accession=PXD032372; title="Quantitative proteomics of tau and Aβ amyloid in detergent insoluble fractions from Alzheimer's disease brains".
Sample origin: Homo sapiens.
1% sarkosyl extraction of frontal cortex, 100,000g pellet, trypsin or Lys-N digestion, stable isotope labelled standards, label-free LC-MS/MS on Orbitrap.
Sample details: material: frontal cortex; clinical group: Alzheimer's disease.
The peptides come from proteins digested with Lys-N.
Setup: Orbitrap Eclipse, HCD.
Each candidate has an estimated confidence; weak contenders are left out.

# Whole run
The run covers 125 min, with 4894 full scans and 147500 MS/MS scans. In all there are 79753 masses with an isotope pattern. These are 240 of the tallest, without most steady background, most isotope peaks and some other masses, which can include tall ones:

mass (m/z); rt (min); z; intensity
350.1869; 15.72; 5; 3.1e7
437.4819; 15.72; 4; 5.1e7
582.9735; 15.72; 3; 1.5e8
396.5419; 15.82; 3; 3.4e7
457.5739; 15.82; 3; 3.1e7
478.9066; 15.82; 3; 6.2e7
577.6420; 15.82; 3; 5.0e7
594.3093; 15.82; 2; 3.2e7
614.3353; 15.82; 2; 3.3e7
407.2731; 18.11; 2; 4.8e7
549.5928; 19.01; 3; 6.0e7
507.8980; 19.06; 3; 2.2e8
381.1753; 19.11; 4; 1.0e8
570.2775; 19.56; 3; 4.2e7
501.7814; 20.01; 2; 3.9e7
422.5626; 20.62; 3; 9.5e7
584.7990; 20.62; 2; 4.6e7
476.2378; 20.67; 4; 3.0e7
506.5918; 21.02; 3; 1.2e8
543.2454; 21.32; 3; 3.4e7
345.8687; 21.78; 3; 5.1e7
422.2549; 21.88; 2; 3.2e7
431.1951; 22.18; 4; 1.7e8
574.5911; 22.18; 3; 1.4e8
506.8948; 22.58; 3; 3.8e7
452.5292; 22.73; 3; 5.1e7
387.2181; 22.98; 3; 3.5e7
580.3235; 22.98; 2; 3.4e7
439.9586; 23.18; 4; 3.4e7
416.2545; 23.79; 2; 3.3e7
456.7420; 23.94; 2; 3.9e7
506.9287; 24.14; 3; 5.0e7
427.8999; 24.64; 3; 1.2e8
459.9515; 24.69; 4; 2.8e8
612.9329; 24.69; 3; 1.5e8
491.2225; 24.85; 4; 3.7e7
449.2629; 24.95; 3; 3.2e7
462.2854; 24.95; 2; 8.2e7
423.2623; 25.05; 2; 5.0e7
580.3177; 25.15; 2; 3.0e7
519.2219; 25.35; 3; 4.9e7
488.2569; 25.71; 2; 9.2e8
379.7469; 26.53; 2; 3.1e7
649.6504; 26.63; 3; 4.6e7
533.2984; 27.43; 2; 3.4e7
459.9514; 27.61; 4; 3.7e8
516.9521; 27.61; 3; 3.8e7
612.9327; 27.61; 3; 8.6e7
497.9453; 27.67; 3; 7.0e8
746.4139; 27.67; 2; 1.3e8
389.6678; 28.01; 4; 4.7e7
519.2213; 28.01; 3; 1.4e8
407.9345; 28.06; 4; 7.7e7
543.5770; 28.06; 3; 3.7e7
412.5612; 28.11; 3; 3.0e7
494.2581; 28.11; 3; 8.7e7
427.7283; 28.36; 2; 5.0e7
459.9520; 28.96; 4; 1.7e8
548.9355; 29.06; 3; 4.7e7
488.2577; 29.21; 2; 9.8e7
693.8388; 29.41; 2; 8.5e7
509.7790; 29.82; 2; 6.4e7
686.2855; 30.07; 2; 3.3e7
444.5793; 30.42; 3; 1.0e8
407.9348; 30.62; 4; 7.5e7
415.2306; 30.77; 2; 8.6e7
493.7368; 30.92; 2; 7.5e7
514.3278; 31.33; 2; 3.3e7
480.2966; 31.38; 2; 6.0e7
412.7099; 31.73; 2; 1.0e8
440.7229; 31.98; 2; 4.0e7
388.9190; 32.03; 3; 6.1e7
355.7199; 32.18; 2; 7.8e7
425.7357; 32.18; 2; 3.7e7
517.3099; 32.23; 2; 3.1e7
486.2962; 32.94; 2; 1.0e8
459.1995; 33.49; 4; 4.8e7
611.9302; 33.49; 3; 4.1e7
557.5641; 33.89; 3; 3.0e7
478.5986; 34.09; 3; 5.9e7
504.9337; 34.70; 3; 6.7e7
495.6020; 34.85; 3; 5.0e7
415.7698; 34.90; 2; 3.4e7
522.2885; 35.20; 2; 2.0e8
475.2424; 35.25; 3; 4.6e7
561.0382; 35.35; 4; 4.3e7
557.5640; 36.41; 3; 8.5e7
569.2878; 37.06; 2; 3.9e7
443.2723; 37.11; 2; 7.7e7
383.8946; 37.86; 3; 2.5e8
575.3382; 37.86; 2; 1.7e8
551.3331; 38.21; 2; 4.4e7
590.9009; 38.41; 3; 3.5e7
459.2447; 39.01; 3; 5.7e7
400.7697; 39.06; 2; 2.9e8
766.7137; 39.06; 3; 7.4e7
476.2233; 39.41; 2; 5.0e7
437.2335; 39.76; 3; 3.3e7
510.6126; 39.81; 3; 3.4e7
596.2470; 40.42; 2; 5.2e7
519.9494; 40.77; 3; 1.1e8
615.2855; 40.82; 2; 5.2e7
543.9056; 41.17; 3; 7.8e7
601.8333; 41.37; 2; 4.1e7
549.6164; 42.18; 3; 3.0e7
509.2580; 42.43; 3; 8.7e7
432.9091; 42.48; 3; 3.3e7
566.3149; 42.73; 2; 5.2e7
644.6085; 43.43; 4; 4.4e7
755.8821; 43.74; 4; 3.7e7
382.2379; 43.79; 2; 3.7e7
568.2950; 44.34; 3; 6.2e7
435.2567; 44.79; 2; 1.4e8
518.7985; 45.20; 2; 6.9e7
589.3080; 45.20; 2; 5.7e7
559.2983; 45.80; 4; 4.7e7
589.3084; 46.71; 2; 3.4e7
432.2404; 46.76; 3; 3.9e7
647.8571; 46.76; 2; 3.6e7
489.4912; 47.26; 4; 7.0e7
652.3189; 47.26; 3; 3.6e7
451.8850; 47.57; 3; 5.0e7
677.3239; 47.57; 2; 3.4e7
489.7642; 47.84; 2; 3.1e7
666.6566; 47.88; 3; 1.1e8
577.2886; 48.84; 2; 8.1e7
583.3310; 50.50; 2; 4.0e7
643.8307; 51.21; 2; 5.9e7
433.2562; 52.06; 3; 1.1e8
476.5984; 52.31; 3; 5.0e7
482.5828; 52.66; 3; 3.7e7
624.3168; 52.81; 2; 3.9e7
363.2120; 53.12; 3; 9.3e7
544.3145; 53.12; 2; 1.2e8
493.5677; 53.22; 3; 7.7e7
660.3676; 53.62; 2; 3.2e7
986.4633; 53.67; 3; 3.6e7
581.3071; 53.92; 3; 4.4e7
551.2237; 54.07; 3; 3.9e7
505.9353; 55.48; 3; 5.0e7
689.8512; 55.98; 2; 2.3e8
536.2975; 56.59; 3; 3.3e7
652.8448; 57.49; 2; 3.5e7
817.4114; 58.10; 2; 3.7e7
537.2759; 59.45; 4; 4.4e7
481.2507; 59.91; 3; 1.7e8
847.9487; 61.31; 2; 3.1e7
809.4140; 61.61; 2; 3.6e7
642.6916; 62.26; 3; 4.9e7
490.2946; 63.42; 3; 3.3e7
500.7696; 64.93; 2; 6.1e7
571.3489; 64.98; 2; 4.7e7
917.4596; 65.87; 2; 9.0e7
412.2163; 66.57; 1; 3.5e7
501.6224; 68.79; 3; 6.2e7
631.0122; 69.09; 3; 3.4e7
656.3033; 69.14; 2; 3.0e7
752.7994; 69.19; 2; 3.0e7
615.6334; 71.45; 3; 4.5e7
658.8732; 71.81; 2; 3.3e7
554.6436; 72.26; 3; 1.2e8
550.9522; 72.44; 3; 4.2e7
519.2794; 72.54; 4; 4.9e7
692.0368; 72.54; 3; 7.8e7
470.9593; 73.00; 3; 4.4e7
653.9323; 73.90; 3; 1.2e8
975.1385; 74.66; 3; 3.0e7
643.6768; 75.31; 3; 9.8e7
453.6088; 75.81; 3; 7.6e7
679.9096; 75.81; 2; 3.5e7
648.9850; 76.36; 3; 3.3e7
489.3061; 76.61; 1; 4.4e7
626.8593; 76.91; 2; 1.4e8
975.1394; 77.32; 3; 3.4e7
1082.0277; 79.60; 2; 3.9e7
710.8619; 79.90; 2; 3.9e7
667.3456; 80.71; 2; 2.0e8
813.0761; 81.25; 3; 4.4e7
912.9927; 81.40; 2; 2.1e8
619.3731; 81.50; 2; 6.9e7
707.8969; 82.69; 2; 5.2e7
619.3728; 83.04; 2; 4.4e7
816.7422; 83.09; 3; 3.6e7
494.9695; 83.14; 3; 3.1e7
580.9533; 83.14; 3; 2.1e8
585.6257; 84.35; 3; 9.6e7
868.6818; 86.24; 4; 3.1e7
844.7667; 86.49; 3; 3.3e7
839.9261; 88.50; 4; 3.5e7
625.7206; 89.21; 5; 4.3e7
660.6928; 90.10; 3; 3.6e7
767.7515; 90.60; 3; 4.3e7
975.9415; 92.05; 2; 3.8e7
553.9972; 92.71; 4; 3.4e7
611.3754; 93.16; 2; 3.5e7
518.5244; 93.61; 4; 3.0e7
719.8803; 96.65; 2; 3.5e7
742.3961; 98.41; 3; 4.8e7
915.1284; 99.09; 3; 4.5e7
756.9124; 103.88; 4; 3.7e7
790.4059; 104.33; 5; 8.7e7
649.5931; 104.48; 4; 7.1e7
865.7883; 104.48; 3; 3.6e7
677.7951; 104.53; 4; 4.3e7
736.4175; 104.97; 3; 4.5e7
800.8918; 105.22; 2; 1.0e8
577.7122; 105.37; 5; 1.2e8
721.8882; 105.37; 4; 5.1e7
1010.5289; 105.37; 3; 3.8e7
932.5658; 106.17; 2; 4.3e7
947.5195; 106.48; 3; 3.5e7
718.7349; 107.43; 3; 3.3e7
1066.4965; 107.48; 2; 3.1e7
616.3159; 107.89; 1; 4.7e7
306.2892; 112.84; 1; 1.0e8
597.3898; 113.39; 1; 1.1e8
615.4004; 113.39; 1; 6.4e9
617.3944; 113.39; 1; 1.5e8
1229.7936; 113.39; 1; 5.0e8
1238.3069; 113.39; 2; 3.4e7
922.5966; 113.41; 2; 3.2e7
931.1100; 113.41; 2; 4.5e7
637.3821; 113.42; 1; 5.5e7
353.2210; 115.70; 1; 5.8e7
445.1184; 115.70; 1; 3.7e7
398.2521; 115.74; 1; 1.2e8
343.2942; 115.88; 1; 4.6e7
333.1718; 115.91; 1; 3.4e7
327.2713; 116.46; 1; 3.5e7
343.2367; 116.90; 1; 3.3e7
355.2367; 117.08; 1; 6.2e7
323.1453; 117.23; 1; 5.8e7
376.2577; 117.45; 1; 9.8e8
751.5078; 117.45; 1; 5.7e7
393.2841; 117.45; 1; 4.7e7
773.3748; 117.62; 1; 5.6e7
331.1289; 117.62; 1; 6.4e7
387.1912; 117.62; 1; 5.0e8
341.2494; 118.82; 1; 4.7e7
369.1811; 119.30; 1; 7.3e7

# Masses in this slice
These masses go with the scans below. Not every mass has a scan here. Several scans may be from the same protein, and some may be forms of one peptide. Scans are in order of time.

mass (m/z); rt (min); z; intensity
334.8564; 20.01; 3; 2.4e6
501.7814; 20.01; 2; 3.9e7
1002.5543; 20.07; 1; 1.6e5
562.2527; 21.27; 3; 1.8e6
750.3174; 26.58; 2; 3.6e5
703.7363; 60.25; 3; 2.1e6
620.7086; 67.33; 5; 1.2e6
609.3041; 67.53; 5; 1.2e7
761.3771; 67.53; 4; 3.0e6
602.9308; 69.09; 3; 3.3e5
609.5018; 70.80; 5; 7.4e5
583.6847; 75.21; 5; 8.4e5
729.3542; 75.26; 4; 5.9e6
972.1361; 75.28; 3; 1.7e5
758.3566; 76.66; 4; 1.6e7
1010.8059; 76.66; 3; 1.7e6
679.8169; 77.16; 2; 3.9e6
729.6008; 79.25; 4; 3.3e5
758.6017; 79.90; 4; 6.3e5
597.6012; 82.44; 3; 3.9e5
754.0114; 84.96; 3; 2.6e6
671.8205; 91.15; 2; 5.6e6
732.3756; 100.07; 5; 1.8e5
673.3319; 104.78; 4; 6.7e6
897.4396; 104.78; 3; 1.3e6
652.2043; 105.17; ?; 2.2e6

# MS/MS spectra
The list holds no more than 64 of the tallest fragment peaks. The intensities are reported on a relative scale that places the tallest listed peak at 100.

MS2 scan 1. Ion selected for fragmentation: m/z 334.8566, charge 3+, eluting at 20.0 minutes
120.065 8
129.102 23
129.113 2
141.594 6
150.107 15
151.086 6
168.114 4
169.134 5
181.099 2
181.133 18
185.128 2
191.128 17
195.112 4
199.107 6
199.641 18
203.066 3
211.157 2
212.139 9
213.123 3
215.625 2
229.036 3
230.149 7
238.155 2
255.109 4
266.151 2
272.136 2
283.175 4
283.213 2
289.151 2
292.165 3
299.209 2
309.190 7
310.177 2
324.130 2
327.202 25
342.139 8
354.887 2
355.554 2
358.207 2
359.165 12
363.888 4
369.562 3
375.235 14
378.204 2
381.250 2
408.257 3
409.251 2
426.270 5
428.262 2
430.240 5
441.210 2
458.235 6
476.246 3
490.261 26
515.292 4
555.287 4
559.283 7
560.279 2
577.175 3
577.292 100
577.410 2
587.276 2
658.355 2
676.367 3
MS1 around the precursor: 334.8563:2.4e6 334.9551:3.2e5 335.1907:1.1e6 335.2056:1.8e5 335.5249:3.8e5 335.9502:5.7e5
Leading candidate: KTPVSDRVT
Estimated probability: 99%
Fragment annotation:
ion	m/z
y5	577.292
y4	490.261
b3	327.202
y3	375.235
SDR internal	359.165
b2-H2O	212.139
y1	120.065
b2	230.149
b3-H2O	309.190
y5-H2O	559.283
TP internal	199.107
VSDR internal	458.235
b4	426.270
PVSDR internal	555.287
SD internal	203.066
b2-NH3	213.123
b4-H2O	408.257
DR internal	272.136
y7-H2O++	378.204
b3-NH3	310.177
y6-H2O	658.355
imm R	129.113
y3-NH3	358.207
TP-H2O internal	181.099
a3	299.209
y5++	289.151

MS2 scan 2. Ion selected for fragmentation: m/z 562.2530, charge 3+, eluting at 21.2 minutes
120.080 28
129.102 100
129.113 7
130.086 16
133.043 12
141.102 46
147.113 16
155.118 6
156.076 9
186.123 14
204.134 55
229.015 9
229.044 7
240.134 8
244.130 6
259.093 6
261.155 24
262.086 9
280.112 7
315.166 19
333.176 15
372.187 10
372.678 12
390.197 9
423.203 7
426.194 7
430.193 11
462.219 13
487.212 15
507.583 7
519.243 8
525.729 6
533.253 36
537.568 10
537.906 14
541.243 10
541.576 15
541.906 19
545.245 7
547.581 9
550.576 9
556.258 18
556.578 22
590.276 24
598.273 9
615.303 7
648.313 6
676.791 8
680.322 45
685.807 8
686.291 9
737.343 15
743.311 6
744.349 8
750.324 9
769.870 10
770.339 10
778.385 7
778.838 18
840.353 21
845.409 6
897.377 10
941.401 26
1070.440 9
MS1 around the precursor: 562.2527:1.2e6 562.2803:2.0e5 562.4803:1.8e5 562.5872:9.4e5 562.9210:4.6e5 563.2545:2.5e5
Leading candidate: (cam)-KADDKETC(cam)FAEEGK
Estimated probability: 65%
Next best: KAD(cam)DKETC(cam)FAEEGK - 5%
These differ only in where the modification sits.
Fragment annotation under the best match:
ion	m/z
y1-H2O	129.102
y2	204.134
y6	680.322
y5	533.253
b2-H2O++	120.080
y8	941.401
precursor-NH3+++	556.578
y7	840.353
y3-H2O	315.166
y1	147.113
y1-NH3	130.086
b4	487.212
y3	333.176
b1	186.123
y4	462.219
imm C(cam)	133.043
b6++	372.678
ADDK internal	430.193
b3	372.187
TC(cam) internal	262.086
y13++	750.324
y9	1070.440
b11++	676.791
b2-NH3	240.134
b6	744.349
b7++	423.203
b5	615.303
DK internal	244.130
EE internal	259.093

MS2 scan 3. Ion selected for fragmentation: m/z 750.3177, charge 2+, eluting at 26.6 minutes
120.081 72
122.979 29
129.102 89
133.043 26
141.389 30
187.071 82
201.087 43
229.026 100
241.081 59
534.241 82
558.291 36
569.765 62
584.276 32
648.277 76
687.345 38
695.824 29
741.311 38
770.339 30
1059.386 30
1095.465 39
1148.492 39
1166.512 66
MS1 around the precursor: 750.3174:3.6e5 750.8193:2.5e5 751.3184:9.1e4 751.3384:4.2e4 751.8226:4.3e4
Leading candidate: KADDKETC(cam)FAEEG
Estimated probability: 90%
Fragment annotation:
ion	m/z
y2-H2O	187.071
b11++	648.277
imm F	120.081
b10	1166.512
b10-H2O	1148.492
b9	1095.465
precursor-H2O++	741.311
b5	558.291
imm C(cam)	133.043

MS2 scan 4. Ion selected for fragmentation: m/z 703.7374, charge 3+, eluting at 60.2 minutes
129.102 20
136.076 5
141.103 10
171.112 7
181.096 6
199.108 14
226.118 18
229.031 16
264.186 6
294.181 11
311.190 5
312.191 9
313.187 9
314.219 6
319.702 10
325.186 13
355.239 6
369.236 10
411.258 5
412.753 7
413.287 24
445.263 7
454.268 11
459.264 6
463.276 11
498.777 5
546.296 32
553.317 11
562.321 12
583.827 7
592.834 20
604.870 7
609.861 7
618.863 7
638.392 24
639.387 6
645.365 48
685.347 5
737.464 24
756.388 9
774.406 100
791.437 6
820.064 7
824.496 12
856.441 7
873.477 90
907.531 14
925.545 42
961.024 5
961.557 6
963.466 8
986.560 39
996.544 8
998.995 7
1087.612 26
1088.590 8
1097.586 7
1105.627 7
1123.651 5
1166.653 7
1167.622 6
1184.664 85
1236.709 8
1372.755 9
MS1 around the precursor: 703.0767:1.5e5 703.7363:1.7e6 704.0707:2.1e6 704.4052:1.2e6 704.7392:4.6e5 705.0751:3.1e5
Leading candidate: KK(cam)VPQVSTPTLVEVSRNLG
Estimated probability: 45%
Next best: (cam)-KKVPQVSTPTLVEVSRNLG - 25%
These differ only in where the modification sits.
Fragment annotation under the best match:
ion	m/z
y7	774.406
y8	873.477
y11	1184.664
y6	645.365
b8	925.545
y9	986.560
y5	546.296
y10	1087.612
b5	638.392
b6	737.464
b3	413.287
y11++	592.834
PQ internal	226.118
TP internal	199.108
b8-H2O	907.531
VPQ internal	325.186
b10++	562.321
b7	824.496
b10-H2O++	553.317
b8-H2O++	454.268
PTL-H2O internal	294.181
b8++	463.276
b5++	319.702
b6++	369.236
y7-H2O	756.388
PTL internal	312.191
y13	1372.755
b11	1236.709
b11-H2O++	609.861
y11-H2O++	583.827
b11++	618.863
b10-H2O	1105.627
y8-NH3	856.441
b7++	412.753
y2-H2O	171.112
y11-H2O	1166.653
y4	459.264
TP-H2O internal	181.096
b2	314.219
y15-H2O++	791.437
y11-NH3	1167.622
b10	1123.651
b5-NH3++	311.190
PTLV internal	411.258

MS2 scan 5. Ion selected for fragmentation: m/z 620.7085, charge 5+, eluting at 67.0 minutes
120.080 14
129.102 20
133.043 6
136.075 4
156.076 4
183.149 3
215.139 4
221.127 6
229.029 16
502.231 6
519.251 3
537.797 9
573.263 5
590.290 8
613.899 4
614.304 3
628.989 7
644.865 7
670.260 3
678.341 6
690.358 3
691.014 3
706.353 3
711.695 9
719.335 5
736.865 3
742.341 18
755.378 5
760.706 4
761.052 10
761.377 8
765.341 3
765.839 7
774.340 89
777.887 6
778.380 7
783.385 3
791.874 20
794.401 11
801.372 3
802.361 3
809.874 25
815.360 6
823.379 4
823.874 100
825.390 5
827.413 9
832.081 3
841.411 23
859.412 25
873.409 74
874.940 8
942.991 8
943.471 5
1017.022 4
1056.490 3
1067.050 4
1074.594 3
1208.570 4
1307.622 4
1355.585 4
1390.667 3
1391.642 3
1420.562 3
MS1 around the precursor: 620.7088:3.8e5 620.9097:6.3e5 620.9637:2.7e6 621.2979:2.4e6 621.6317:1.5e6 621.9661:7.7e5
Leading candidate: KEFNAETFTFHADIC(cam)TLSEK(cam)ERQIK
Estimated probability: 10%
Next best: KEFNAETFTFHADIC(cam)TLSE(cam)KERQIK - 10%; KEFNAETFTFHADIC(cam)TLSEKE(cam)RQIK - 10%; KEFNAETFTFHADIC(cam)TLSEKERQIK(cam) - 10%
These differ only in where the modification sits.
Fragment annotation under the best match:
ion	m/z
y1-H2O	129.102
imm F	120.080
y19+++	794.401
y17+++	711.695
y8++	537.797
y15++	942.991
b5	590.290
y15+++	628.989
y10++	644.865
b4-NH3	502.231
imm C(cam)	133.043
b6	719.335
b5-NH3	573.263
y17++	1067.050
y18+++	760.706
y8	1074.594
b7-H2O	802.361
b4	519.251

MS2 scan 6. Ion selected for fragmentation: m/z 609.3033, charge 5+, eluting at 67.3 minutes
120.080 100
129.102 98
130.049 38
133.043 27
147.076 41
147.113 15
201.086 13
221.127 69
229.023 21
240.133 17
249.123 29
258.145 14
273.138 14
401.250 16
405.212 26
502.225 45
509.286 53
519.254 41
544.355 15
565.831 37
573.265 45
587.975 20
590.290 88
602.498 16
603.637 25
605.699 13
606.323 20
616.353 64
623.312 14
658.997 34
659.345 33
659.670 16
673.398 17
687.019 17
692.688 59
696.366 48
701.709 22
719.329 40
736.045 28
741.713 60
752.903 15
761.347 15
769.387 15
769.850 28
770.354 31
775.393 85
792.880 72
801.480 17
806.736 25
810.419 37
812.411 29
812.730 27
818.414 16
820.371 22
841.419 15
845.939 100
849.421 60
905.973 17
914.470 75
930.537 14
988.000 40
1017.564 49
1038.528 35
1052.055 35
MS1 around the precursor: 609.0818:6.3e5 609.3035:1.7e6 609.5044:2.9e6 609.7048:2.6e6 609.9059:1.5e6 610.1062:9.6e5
Leading candidate: KEFNAETFTFHADIC(cam)TLSEKERQIK
Estimated probability: 99%
Fragment annotation:
ion	m/z
imm F	120.080
y14++	845.939
y1-H2O	129.102
b5	590.290
y19+++	775.393
y15++	914.470
TF-CO internal	221.127
y10++	616.353
y18+++	741.713
y17+++	692.688
y8++	509.286
y8	1017.564
y11++	696.366
b4-NH3	502.225
b5-NH3	573.265
b4	519.254
b6	719.329
y16++	988.000
y13++	810.419
y9++	565.831
y17++	1038.528
y16+++	658.997
b13++ isotope	770.354
TF internal	249.123
b13++	769.850
imm C(cam)	133.043
b3	405.212
b7	820.371
y5	673.398
b2-H2O	240.133
y20+++	818.414
y6++	401.250
y12++	752.903
y1	147.113
y4	544.355
y7	930.537
b2	258.145
AE internal	201.086
precursor-H2O^5	605.699

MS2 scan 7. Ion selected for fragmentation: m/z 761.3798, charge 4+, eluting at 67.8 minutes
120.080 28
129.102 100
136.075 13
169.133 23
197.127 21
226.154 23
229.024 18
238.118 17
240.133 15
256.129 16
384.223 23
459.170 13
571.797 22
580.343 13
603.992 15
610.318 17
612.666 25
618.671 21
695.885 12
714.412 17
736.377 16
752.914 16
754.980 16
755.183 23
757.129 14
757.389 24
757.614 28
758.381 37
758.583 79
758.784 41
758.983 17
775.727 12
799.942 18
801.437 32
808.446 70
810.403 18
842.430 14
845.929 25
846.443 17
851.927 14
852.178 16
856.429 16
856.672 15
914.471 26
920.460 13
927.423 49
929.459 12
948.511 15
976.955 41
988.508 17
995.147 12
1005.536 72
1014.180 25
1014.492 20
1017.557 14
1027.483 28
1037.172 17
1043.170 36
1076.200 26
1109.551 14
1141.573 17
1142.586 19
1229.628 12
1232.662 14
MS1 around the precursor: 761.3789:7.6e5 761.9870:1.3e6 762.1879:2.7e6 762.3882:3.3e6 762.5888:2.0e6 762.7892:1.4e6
The same neutral mass as scan 6, in a different charge state and at about the same time. Recurring here: scan 6's y8, y12++, y14++ and y15++.
Leading candidate: KEFNAETFTFHADIC(cam)TLSEKERQIK
Estimated probability: 60%
Fragment annotation:
ion	m/z
y1-H2O	129.102
imm F	120.080
y15++	914.471
y14++	845.929
y12++	752.914
b2-H2O	240.133
y8	1017.557
precursor-NH3++++	757.129
Looks chimeric with: KPSAPVVSGPAARATPQHTVSFTC(cam)ESHGFSPRDITL/5 at m/z 761.99, with b2 226.154, b4 384.223, b6 580.343, y6 714.412, y8 948.511, y9 1005.536, y11 1229.628

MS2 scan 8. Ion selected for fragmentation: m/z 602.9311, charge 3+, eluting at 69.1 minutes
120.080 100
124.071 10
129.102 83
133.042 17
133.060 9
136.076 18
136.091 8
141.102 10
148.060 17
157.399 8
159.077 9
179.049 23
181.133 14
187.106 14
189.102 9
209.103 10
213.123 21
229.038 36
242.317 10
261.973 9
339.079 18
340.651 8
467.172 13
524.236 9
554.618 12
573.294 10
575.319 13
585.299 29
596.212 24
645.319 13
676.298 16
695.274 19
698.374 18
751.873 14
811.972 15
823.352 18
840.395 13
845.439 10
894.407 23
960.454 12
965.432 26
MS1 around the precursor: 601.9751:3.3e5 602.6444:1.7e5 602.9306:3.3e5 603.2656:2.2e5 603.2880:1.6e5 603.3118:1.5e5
Leading candidate: KAVM(ox)DDFAAFVEKC(cam)C(cam)
Estimated probability: 99%
Fragment annotation:
ion	m/z
imm F	120.080
b9	965.432
y4	596.212
b8	894.407
y1	179.049
y5	695.274
y2	339.079
b7	823.352
imm C(cam)	133.042
b6	676.298
y3	467.172
b3-H2O++	141.102

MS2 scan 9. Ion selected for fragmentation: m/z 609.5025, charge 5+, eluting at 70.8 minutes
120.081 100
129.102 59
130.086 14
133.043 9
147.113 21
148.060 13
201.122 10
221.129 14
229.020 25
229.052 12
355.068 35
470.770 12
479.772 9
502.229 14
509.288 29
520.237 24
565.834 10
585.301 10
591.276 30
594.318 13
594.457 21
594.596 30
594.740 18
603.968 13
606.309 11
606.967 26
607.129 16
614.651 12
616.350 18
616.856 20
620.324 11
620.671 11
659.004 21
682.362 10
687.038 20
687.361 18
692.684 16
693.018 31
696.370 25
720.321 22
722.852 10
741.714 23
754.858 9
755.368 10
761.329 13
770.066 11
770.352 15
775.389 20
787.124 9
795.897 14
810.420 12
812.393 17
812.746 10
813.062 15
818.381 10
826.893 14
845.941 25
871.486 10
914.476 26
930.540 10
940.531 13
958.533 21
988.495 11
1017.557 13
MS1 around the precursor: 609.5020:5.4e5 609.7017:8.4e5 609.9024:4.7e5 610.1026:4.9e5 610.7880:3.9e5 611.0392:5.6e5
Against scan 6, this peptide measures about 1.00 Da heavier. Recurring here: scan 6's y11++, y13++, y14++, y15++, y16+++, y17+++, y18+++ and y19+++. Moved by the same mass, divided by the ion's charge: that scan's b4 to 520.237, b5 to 591.276, b6 to 720.321, b13++ to 770.352.
Leading candidate: KEFN(deam)AETFTFHADIC(cam)TLSEKERQIK
Estimated probability: 95%
Fragment annotation:
ion	m/z
imm F	120.081
y1-H2O	129.102
y17+++ isotope	693.018
b5	591.276
y8++	509.288
y15++	914.476
y14++	845.941
y11++	696.370
b4	520.237
y18+++	741.714
b6	720.321
y1	147.113
y16+++	659.004
y19+++	775.389
y10++ isotope	616.856
y11-H2O++	687.361
y10++	616.350
y17+++	692.684
b13++	770.352
b4-H2O	502.229
y1-NH3	130.086
b14++	826.893
y8	1017.557
b13-H2O++	761.329
y13++	810.420
y9++	565.834
LS internal	201.122
y7	930.540
b14-NH3++	818.381
imm C(cam)	133.043

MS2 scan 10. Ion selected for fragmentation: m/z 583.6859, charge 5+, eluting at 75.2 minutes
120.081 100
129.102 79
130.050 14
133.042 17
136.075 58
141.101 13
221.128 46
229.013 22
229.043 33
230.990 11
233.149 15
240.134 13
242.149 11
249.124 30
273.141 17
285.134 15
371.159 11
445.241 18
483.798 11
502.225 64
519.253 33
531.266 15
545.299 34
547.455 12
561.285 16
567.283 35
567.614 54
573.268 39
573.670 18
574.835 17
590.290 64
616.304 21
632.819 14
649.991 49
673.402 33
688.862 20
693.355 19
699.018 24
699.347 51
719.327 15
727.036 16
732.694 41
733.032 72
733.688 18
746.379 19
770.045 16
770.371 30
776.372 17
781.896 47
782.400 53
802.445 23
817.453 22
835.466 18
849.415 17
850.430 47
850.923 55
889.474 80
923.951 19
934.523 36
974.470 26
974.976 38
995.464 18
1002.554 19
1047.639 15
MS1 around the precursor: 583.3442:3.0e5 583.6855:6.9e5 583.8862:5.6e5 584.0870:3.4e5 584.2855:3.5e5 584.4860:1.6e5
Against scan 6, this peptide measures about 128.09 Da lighter. Recurring here: scan 6's b4, b5 and b6. Shifted by that mass, divided by the ion's charge: that scan's y5 to 545.299 (y4 here), y7 to 802.445 (y6 here), y8 to 889.474 (y7 here), y8++ to 445.241 (y7++ here), y12++ to 688.862 (y11++ here).
Leading candidate: KEFNAETFTFHADIC(cam)TLSEKERQI
Estimated probability: 99%
Fragment annotation:
ion	m/z
imm F	120.081
y7	889.474
y18+++ isotope	733.032
b4-NH3	502.225
b5	590.290
y14+++ isotope	567.614
y13++ isotope	782.400
y17+++ isotope	699.347
y16+++	649.991
y14++	850.430
y13++	781.896
TF-CO internal	221.128
y18+++	732.694
b5-NH3	573.268
y16++ isotope	974.976
y14+++	567.283
y4	545.299
b4	519.253
y5	673.402
TF internal	249.124
y16++	974.470
y17+++	699.018
y6	802.445
y15+++	616.304
y11++	688.862
y15++	923.951
y12++	746.379
y8	1002.554
y7++	445.241
imm C(cam)	133.042
b6	719.327
FH internal	285.134
b2-H2O	240.134
y2-H2O	242.149

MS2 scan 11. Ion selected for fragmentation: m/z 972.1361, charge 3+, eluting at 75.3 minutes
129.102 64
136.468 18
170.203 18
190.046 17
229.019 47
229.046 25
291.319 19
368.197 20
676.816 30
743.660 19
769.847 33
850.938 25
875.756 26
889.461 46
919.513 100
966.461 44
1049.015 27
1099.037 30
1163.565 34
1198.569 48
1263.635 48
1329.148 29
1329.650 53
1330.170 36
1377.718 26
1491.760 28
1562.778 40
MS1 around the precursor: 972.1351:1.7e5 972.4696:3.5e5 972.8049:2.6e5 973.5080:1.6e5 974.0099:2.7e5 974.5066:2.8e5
Leading candidate: KEFNAETFTFHADIC(cam)TLSEKERQI
Estimated probability: 90%
Fragment annotation:
ion	m/z
y22++ isotope	1329.650
y20++	1198.569
y10	1263.635
y7	889.461
precursor-NH3+++	966.461
y13	1562.778
b13++	769.847
b11++	676.816
y22++	1329.148
y12	1491.760

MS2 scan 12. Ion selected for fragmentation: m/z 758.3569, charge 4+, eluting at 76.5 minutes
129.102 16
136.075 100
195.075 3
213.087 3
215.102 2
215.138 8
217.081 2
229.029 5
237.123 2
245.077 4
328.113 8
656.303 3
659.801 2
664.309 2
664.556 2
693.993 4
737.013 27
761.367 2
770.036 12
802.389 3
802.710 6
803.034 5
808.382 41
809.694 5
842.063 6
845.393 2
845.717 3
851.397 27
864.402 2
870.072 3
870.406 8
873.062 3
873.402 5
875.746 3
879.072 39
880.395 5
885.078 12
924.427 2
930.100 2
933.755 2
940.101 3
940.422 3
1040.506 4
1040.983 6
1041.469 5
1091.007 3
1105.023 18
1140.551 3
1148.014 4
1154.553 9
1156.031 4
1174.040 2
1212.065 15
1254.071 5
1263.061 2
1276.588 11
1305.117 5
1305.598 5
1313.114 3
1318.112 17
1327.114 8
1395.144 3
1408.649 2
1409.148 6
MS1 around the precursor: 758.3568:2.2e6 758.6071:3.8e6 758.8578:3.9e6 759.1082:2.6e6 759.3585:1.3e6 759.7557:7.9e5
Leading candidate: KC(cam)C(cam)TESLVNRRPC(cam)FSALEVDETYVP
Estimated probability: 90%
Fragment annotation:
ion	m/z
imm Y	136.075
b20+++	808.382
b18+++	737.013
b21+++	851.397
b18++	1105.023
b22-H2O++	1318.112
b20++	1212.065
b19+++	770.036
b22+++	885.078
b21++	1276.588
b19++	1154.553
y2	215.138
b22++	1327.114
b23++ isotope	1409.148
b17+++	693.993
DE internal	245.077
b17++	1040.506
b16+++	656.303
VD internal	215.102
ES internal	217.081
b23++	1408.649

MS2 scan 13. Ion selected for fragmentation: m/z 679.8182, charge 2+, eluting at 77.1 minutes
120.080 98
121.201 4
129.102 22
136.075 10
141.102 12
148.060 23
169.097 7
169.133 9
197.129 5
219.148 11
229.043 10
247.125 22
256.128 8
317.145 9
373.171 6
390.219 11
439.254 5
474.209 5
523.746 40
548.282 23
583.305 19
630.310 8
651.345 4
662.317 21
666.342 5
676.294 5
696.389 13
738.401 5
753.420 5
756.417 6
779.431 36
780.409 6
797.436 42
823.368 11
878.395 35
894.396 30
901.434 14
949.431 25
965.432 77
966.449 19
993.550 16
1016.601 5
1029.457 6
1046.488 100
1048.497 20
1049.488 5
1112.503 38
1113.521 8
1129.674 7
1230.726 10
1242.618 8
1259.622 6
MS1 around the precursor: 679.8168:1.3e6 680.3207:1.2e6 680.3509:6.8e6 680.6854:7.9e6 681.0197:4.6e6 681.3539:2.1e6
Relative to scan 8, this peptide measures about 448.15 Da lighter. Shared peaks include that scan's b6, b7, b8 and b9. Moved by the same mass: that scan's y4 to 148.060 (y1 here), y5 to 247.125 (y2 here).
Leading candidate: KAVM(ox)DDFAAFVE
Estimated probability: 99%
Fragment annotation:
ion	m/z
imm F	120.080
b9	965.432
b10	1112.503
b8	894.396
y1	148.060
y2	247.125
b10-CH4SO	1048.497
b9-CH4SO	901.434
b7	823.368
b9-H2O++	474.209
b6	676.294
Looks chimeric with: KEDPLLTPVPASENPFRE/3 at m/z 680.35, with b3 373.171, y4 548.282, b5 583.305, b6 696.389, b7 797.436, y7 878.395, y8 949.431, b9 993.550, y9 1046.488

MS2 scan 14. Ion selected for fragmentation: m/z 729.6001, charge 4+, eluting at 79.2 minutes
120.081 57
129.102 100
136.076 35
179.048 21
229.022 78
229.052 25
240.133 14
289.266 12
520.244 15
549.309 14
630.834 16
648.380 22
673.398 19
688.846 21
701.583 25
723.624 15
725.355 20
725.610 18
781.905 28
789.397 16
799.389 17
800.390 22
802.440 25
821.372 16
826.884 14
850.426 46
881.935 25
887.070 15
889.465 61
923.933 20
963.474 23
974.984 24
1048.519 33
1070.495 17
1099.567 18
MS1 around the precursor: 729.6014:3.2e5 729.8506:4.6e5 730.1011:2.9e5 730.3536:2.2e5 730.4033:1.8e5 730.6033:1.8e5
Compared with scan 10, this peptide measures about 0.98 Da heavier. The peaks in common include scan 10's y5, y6, y7, y13++ and y14++. Moved by the same mass: that scan's b4 to 520.244.
Leading candidate: KEFN(deam)AETFTFHADIC(cam)TLSEKERQI
Estimated probability: 85%
Fragment annotation:
ion	m/z
y7	889.465
imm F	120.081
y14++	850.426
y13++	781.905
y6	802.440
precursor-NH3++++	725.355
y5	673.398
precursor-NH3++++ isotope	725.610
y20+++	799.389
b7	821.372
b4	520.244
b14++	826.884
b2-H2O	240.133

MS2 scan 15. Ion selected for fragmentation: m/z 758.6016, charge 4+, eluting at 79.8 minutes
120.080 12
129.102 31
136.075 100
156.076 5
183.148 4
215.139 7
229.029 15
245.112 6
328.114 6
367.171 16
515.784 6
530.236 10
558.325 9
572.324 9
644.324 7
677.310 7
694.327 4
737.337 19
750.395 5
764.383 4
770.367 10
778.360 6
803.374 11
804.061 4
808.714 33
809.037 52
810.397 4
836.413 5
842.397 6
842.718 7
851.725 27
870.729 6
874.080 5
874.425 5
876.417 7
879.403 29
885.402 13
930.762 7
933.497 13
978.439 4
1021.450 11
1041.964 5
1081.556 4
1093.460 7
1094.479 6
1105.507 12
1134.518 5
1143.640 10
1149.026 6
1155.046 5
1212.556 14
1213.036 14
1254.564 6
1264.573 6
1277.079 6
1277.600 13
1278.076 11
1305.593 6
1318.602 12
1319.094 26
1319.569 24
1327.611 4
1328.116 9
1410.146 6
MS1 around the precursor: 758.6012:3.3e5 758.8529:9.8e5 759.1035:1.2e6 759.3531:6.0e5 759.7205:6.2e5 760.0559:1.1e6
Relative to scan 12, this peptide measures about 0.98 Da heavier. Recurring here: scan 12's y2. Shifted by that mass, divided by the ion's charge: that scan's b17+++ to 694.327, b18++ to 1105.507, b18+++ to 737.337, b19++ to 1155.046, b19+++ to 770.367.
Leading candidate: KC(cam)C(cam)TESLVN(deam)RRPC(cam)FSALEVDETYVP
Estimated probability: 85%
Fragment annotation:
ion	m/z
imm Y	136.075
b20+++	808.714
b21+++	851.725
b22-NH3++	1319.094
b18+++	737.337
b20++	1212.556
b22+++	885.402
b18++	1105.507
imm F	120.080
b22-H2O++	1318.602
b19+++	770.367
b22++ isotope	1328.116
b9	1093.460
y2	215.139
b21++	1277.079
b19++	1155.046
b17+++	694.327
b22++	1327.611
b8	978.439

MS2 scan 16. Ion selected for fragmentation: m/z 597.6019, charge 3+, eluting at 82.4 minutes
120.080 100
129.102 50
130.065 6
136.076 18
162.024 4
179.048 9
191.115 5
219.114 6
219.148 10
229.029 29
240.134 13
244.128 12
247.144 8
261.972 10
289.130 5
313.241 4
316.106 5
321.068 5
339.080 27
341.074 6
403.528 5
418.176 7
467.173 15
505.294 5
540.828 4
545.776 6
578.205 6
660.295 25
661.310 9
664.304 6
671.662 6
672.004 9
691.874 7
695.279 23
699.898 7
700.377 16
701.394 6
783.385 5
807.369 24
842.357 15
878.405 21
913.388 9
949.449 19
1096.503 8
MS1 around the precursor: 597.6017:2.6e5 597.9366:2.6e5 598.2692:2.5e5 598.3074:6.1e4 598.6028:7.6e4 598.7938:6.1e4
Compared with scan 8, the neutral mass is about 15.99 Da lighter. Shared peaks include scan 8's y1, y2, y3 and y5. Shifted by that mass: that scan's b6 to 660.295, b7 to 807.369, b8 to 878.405, b9 to 949.449.
Leading candidate: KAVMDDFAAFVEKC(cam)C(cam)
Estimated probability: 99%
Fragment annotation:
ion	m/z
imm F	120.080
y2	339.080
b6	660.295
b7	807.369
y5	695.279
b8	878.405
b9	949.449
y3	467.173
y6	842.357
FV-CO internal	219.148
y1	179.048
y7	913.388
FV internal	247.144
b10	1096.503
EKC(cam) internal	418.176
y4-H2O	578.205
FA internal	219.114
KC(cam) internal	289.130
y2-H2O	321.068

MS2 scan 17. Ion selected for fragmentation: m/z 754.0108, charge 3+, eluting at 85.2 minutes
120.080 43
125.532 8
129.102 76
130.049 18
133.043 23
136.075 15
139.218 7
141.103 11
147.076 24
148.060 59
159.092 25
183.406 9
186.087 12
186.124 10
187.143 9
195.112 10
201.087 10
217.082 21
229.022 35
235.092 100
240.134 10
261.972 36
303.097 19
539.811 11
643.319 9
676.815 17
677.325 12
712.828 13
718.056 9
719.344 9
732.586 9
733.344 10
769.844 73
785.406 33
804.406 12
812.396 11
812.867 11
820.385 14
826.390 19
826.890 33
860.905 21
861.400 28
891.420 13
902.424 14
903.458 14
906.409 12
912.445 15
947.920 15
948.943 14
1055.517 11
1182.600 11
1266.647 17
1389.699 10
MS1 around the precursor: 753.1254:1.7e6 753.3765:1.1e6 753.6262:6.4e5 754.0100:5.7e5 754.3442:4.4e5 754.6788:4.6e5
Relative to scan 11, this peptide measures about 654.38 Da lighter. The peaks in common include scan 11's b11++ and b13++. Shifted by that mass: that scan's y7 to 235.092 (y2 here).
Leading candidate: KEFNAETFTFHADIC(cam)TLSE
Estimated probability: 90%
Fragment annotation:
ion	m/z
y2	235.092
b13++	769.844
y1	148.060
imm F	120.080
b14++ isotope	826.890
imm C(cam)	133.043
y2-H2O	217.082
b14++	826.390
y1-H2O	130.049
b11++	676.815
b16-H2O++	947.920
b7	820.385
b15++	906.409
b2-H2O	240.134
b6	719.344

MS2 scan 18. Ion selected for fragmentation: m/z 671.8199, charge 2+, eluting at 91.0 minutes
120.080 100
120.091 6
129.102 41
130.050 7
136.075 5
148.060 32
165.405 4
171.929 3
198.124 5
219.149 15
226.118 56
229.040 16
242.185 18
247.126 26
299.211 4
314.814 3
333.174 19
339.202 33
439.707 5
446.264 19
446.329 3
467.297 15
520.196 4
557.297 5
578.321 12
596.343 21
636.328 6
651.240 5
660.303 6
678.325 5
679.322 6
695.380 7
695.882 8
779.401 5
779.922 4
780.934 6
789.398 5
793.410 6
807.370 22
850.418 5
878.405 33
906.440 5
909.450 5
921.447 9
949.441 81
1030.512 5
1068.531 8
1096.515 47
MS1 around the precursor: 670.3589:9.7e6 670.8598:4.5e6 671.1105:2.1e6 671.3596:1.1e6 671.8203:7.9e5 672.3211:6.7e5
Compared with scan 13, the neutral mass is about 16.00 Da lighter. Shared peaks include that scan's y1 and y2. Moved by the same mass: scan 13's b6 to 660.303, b7 to 807.370, b8 to 878.405, b9 to 949.441, b10 to 1096.515.
Leading candidate: KAVMDDFAAFVE
Estimated probability: 99%
Fragment annotation:
ion	m/z
imm F	120.080
b9	949.441
b10	1096.515
b8	878.405
y1	148.060
y2	247.126
b7	807.370
a9	921.447
y1-H2O	130.050
b6	660.303
a8	850.418
b8++	439.707
b3	299.211

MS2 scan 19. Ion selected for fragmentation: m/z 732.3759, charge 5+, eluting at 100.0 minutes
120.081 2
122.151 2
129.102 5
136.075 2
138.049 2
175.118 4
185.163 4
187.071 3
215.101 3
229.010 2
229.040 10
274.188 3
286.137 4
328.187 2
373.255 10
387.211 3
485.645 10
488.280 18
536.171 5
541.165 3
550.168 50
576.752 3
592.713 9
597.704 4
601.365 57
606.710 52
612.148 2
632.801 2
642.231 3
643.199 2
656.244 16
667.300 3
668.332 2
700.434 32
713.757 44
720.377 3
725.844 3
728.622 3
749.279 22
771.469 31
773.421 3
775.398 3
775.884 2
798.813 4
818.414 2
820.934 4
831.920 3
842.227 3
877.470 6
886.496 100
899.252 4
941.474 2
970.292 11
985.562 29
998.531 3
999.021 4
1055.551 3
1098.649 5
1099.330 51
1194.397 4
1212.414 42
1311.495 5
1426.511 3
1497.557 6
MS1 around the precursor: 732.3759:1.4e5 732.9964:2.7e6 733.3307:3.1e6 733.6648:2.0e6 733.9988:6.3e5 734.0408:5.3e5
Leading candidate: KRMPC(cam)AEDYLSVVLNQLC(cam)VLHEKTPVSDRVT
Estimated probability: 60%
Fragment annotation:
ion	m/z
y15++	877.470
y14++	820.934
y7	773.421
b12++	725.844
b13++	775.398
y17++	998.531
b14++	831.920
b11-H2O++	667.300
y7++	387.211
imm Y	136.075
b10++	632.801

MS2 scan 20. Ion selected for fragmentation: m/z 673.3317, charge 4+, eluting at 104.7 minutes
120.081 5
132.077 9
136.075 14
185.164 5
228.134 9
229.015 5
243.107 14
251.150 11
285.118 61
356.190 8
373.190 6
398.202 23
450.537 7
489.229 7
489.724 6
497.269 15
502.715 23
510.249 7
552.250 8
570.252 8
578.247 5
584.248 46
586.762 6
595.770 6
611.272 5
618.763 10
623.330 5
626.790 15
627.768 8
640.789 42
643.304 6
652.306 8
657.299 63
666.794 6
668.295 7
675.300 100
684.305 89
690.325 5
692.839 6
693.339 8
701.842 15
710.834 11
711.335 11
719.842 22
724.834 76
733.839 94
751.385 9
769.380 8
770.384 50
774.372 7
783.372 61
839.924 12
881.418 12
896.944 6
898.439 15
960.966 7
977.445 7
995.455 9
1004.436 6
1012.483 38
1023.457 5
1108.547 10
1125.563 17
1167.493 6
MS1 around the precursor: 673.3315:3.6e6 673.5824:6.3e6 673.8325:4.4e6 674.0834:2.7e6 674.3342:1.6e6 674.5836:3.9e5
Leading candidate: KRM(ox)PC(cam)AEDYLSVVLNQLC(cam)VLHE
Estimated probability: 99%
Fragment annotation:
ion	m/z
b11-H2O++	675.300
b12++	733.839
b11++	684.305
b12-H2O++	724.834
y5	657.299
y2	285.118
b13++	783.372
y6	770.384
b9++	584.248
b10++	640.789
y8	1012.483
y3	398.202
b8++	502.715
y9	1125.563
y7	898.439
y4	497.269
imm Y	136.075
NQ internal	243.107
y7-NH3	881.418
LH internal	251.150
y9-NH3	1108.547
y8-NH3	995.455
LN internal	228.134
LNQ internal	356.190
b13-H2O++	774.372
C(cam)VLH internal	510.249
b16++	960.966
LC(cam)V internal	373.190
b15++	896.944
b9	1167.493

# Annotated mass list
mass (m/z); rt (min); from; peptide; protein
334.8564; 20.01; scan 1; KTPVSDRVT; ALB
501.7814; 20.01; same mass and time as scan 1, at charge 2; KTPVSDRVT; ALB
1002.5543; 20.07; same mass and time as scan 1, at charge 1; KTPVSDRVT; ALB
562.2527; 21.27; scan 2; (cam)-KADDKETC(cam)FAEEGK (uncertain); ALB, if the peptide is right
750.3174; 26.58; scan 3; KADDKETC(cam)FAEEG; ALB
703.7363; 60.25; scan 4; KK(cam)VPQVSTPTLVEVSRNLG (only a guess); ALB, if the peptide is right
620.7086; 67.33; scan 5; KEFNAETFTFHADIC(cam)TLSEK(cam)ERQIK (only a guess); ALB, if the peptide is right
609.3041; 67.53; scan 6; KEFNAETFTFHADIC(cam)TLSEKERQIK; ALB
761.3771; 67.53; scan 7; KEFNAETFTFHADIC(cam)TLSEKERQIK (uncertain); ALB, if the peptide is right
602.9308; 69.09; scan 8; KAVM(ox)DDFAAFVEKC(cam)C(cam); ALB
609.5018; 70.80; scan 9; KEFN(deam)AETFTFHADIC(cam)TLSEKERQIK; ALB
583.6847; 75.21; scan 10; KEFNAETFTFHADIC(cam)TLSEKERQI; ALB
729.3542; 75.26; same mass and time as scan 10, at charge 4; KEFNAETFTFHADIC(cam)TLSEKERQI; ALB
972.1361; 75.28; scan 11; KEFNAETFTFHADIC(cam)TLSEKERQI; ALB
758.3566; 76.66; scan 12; KC(cam)C(cam)TESLVNRRPC(cam)FSALEVDETYVP; ALB
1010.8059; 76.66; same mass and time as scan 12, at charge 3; KC(cam)C(cam)TESLVNRRPC(cam)FSALEVDETYVP; ALB
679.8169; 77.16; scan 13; KAVM(ox)DDFAAFVE; ALB
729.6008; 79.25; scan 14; KEFN(deam)AETFTFHADIC(cam)TLSEKERQI; ALB
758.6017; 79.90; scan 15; KC(cam)C(cam)TESLVN(deam)RRPC(cam)FSALEVDETYVP; ALB
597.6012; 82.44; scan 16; KAVMDDFAAFVEKC(cam)C(cam); ALB
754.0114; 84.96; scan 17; KEFNAETFTFHADIC(cam)TLSE; ALB
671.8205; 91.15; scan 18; KAVMDDFAAFVE; ALB
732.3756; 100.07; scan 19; KRMPC(cam)AEDYLSVVLNQLC(cam)VLHEKTPVSDRVT (uncertain); ALB, if the peptide is right
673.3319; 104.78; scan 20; KRM(ox)PC(cam)AEDYLSVVLNQLC(cam)VLHE; ALB
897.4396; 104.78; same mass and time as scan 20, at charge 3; KRM(ox)PC(cam)AEDYLSVVLNQLC(cam)VLHE; ALB
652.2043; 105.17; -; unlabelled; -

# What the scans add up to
- Scans 1, 3, 6, 8, 9, 10, 11, 12, 13, 14, 15, 16, 17, 18 and 20: 9 peptides of Albumin (ALB, P02768). These scans cover residues 468-548 and 569-596 of its 609 residues. Scans 2, 4, 5, 7 and 19 may belong here too.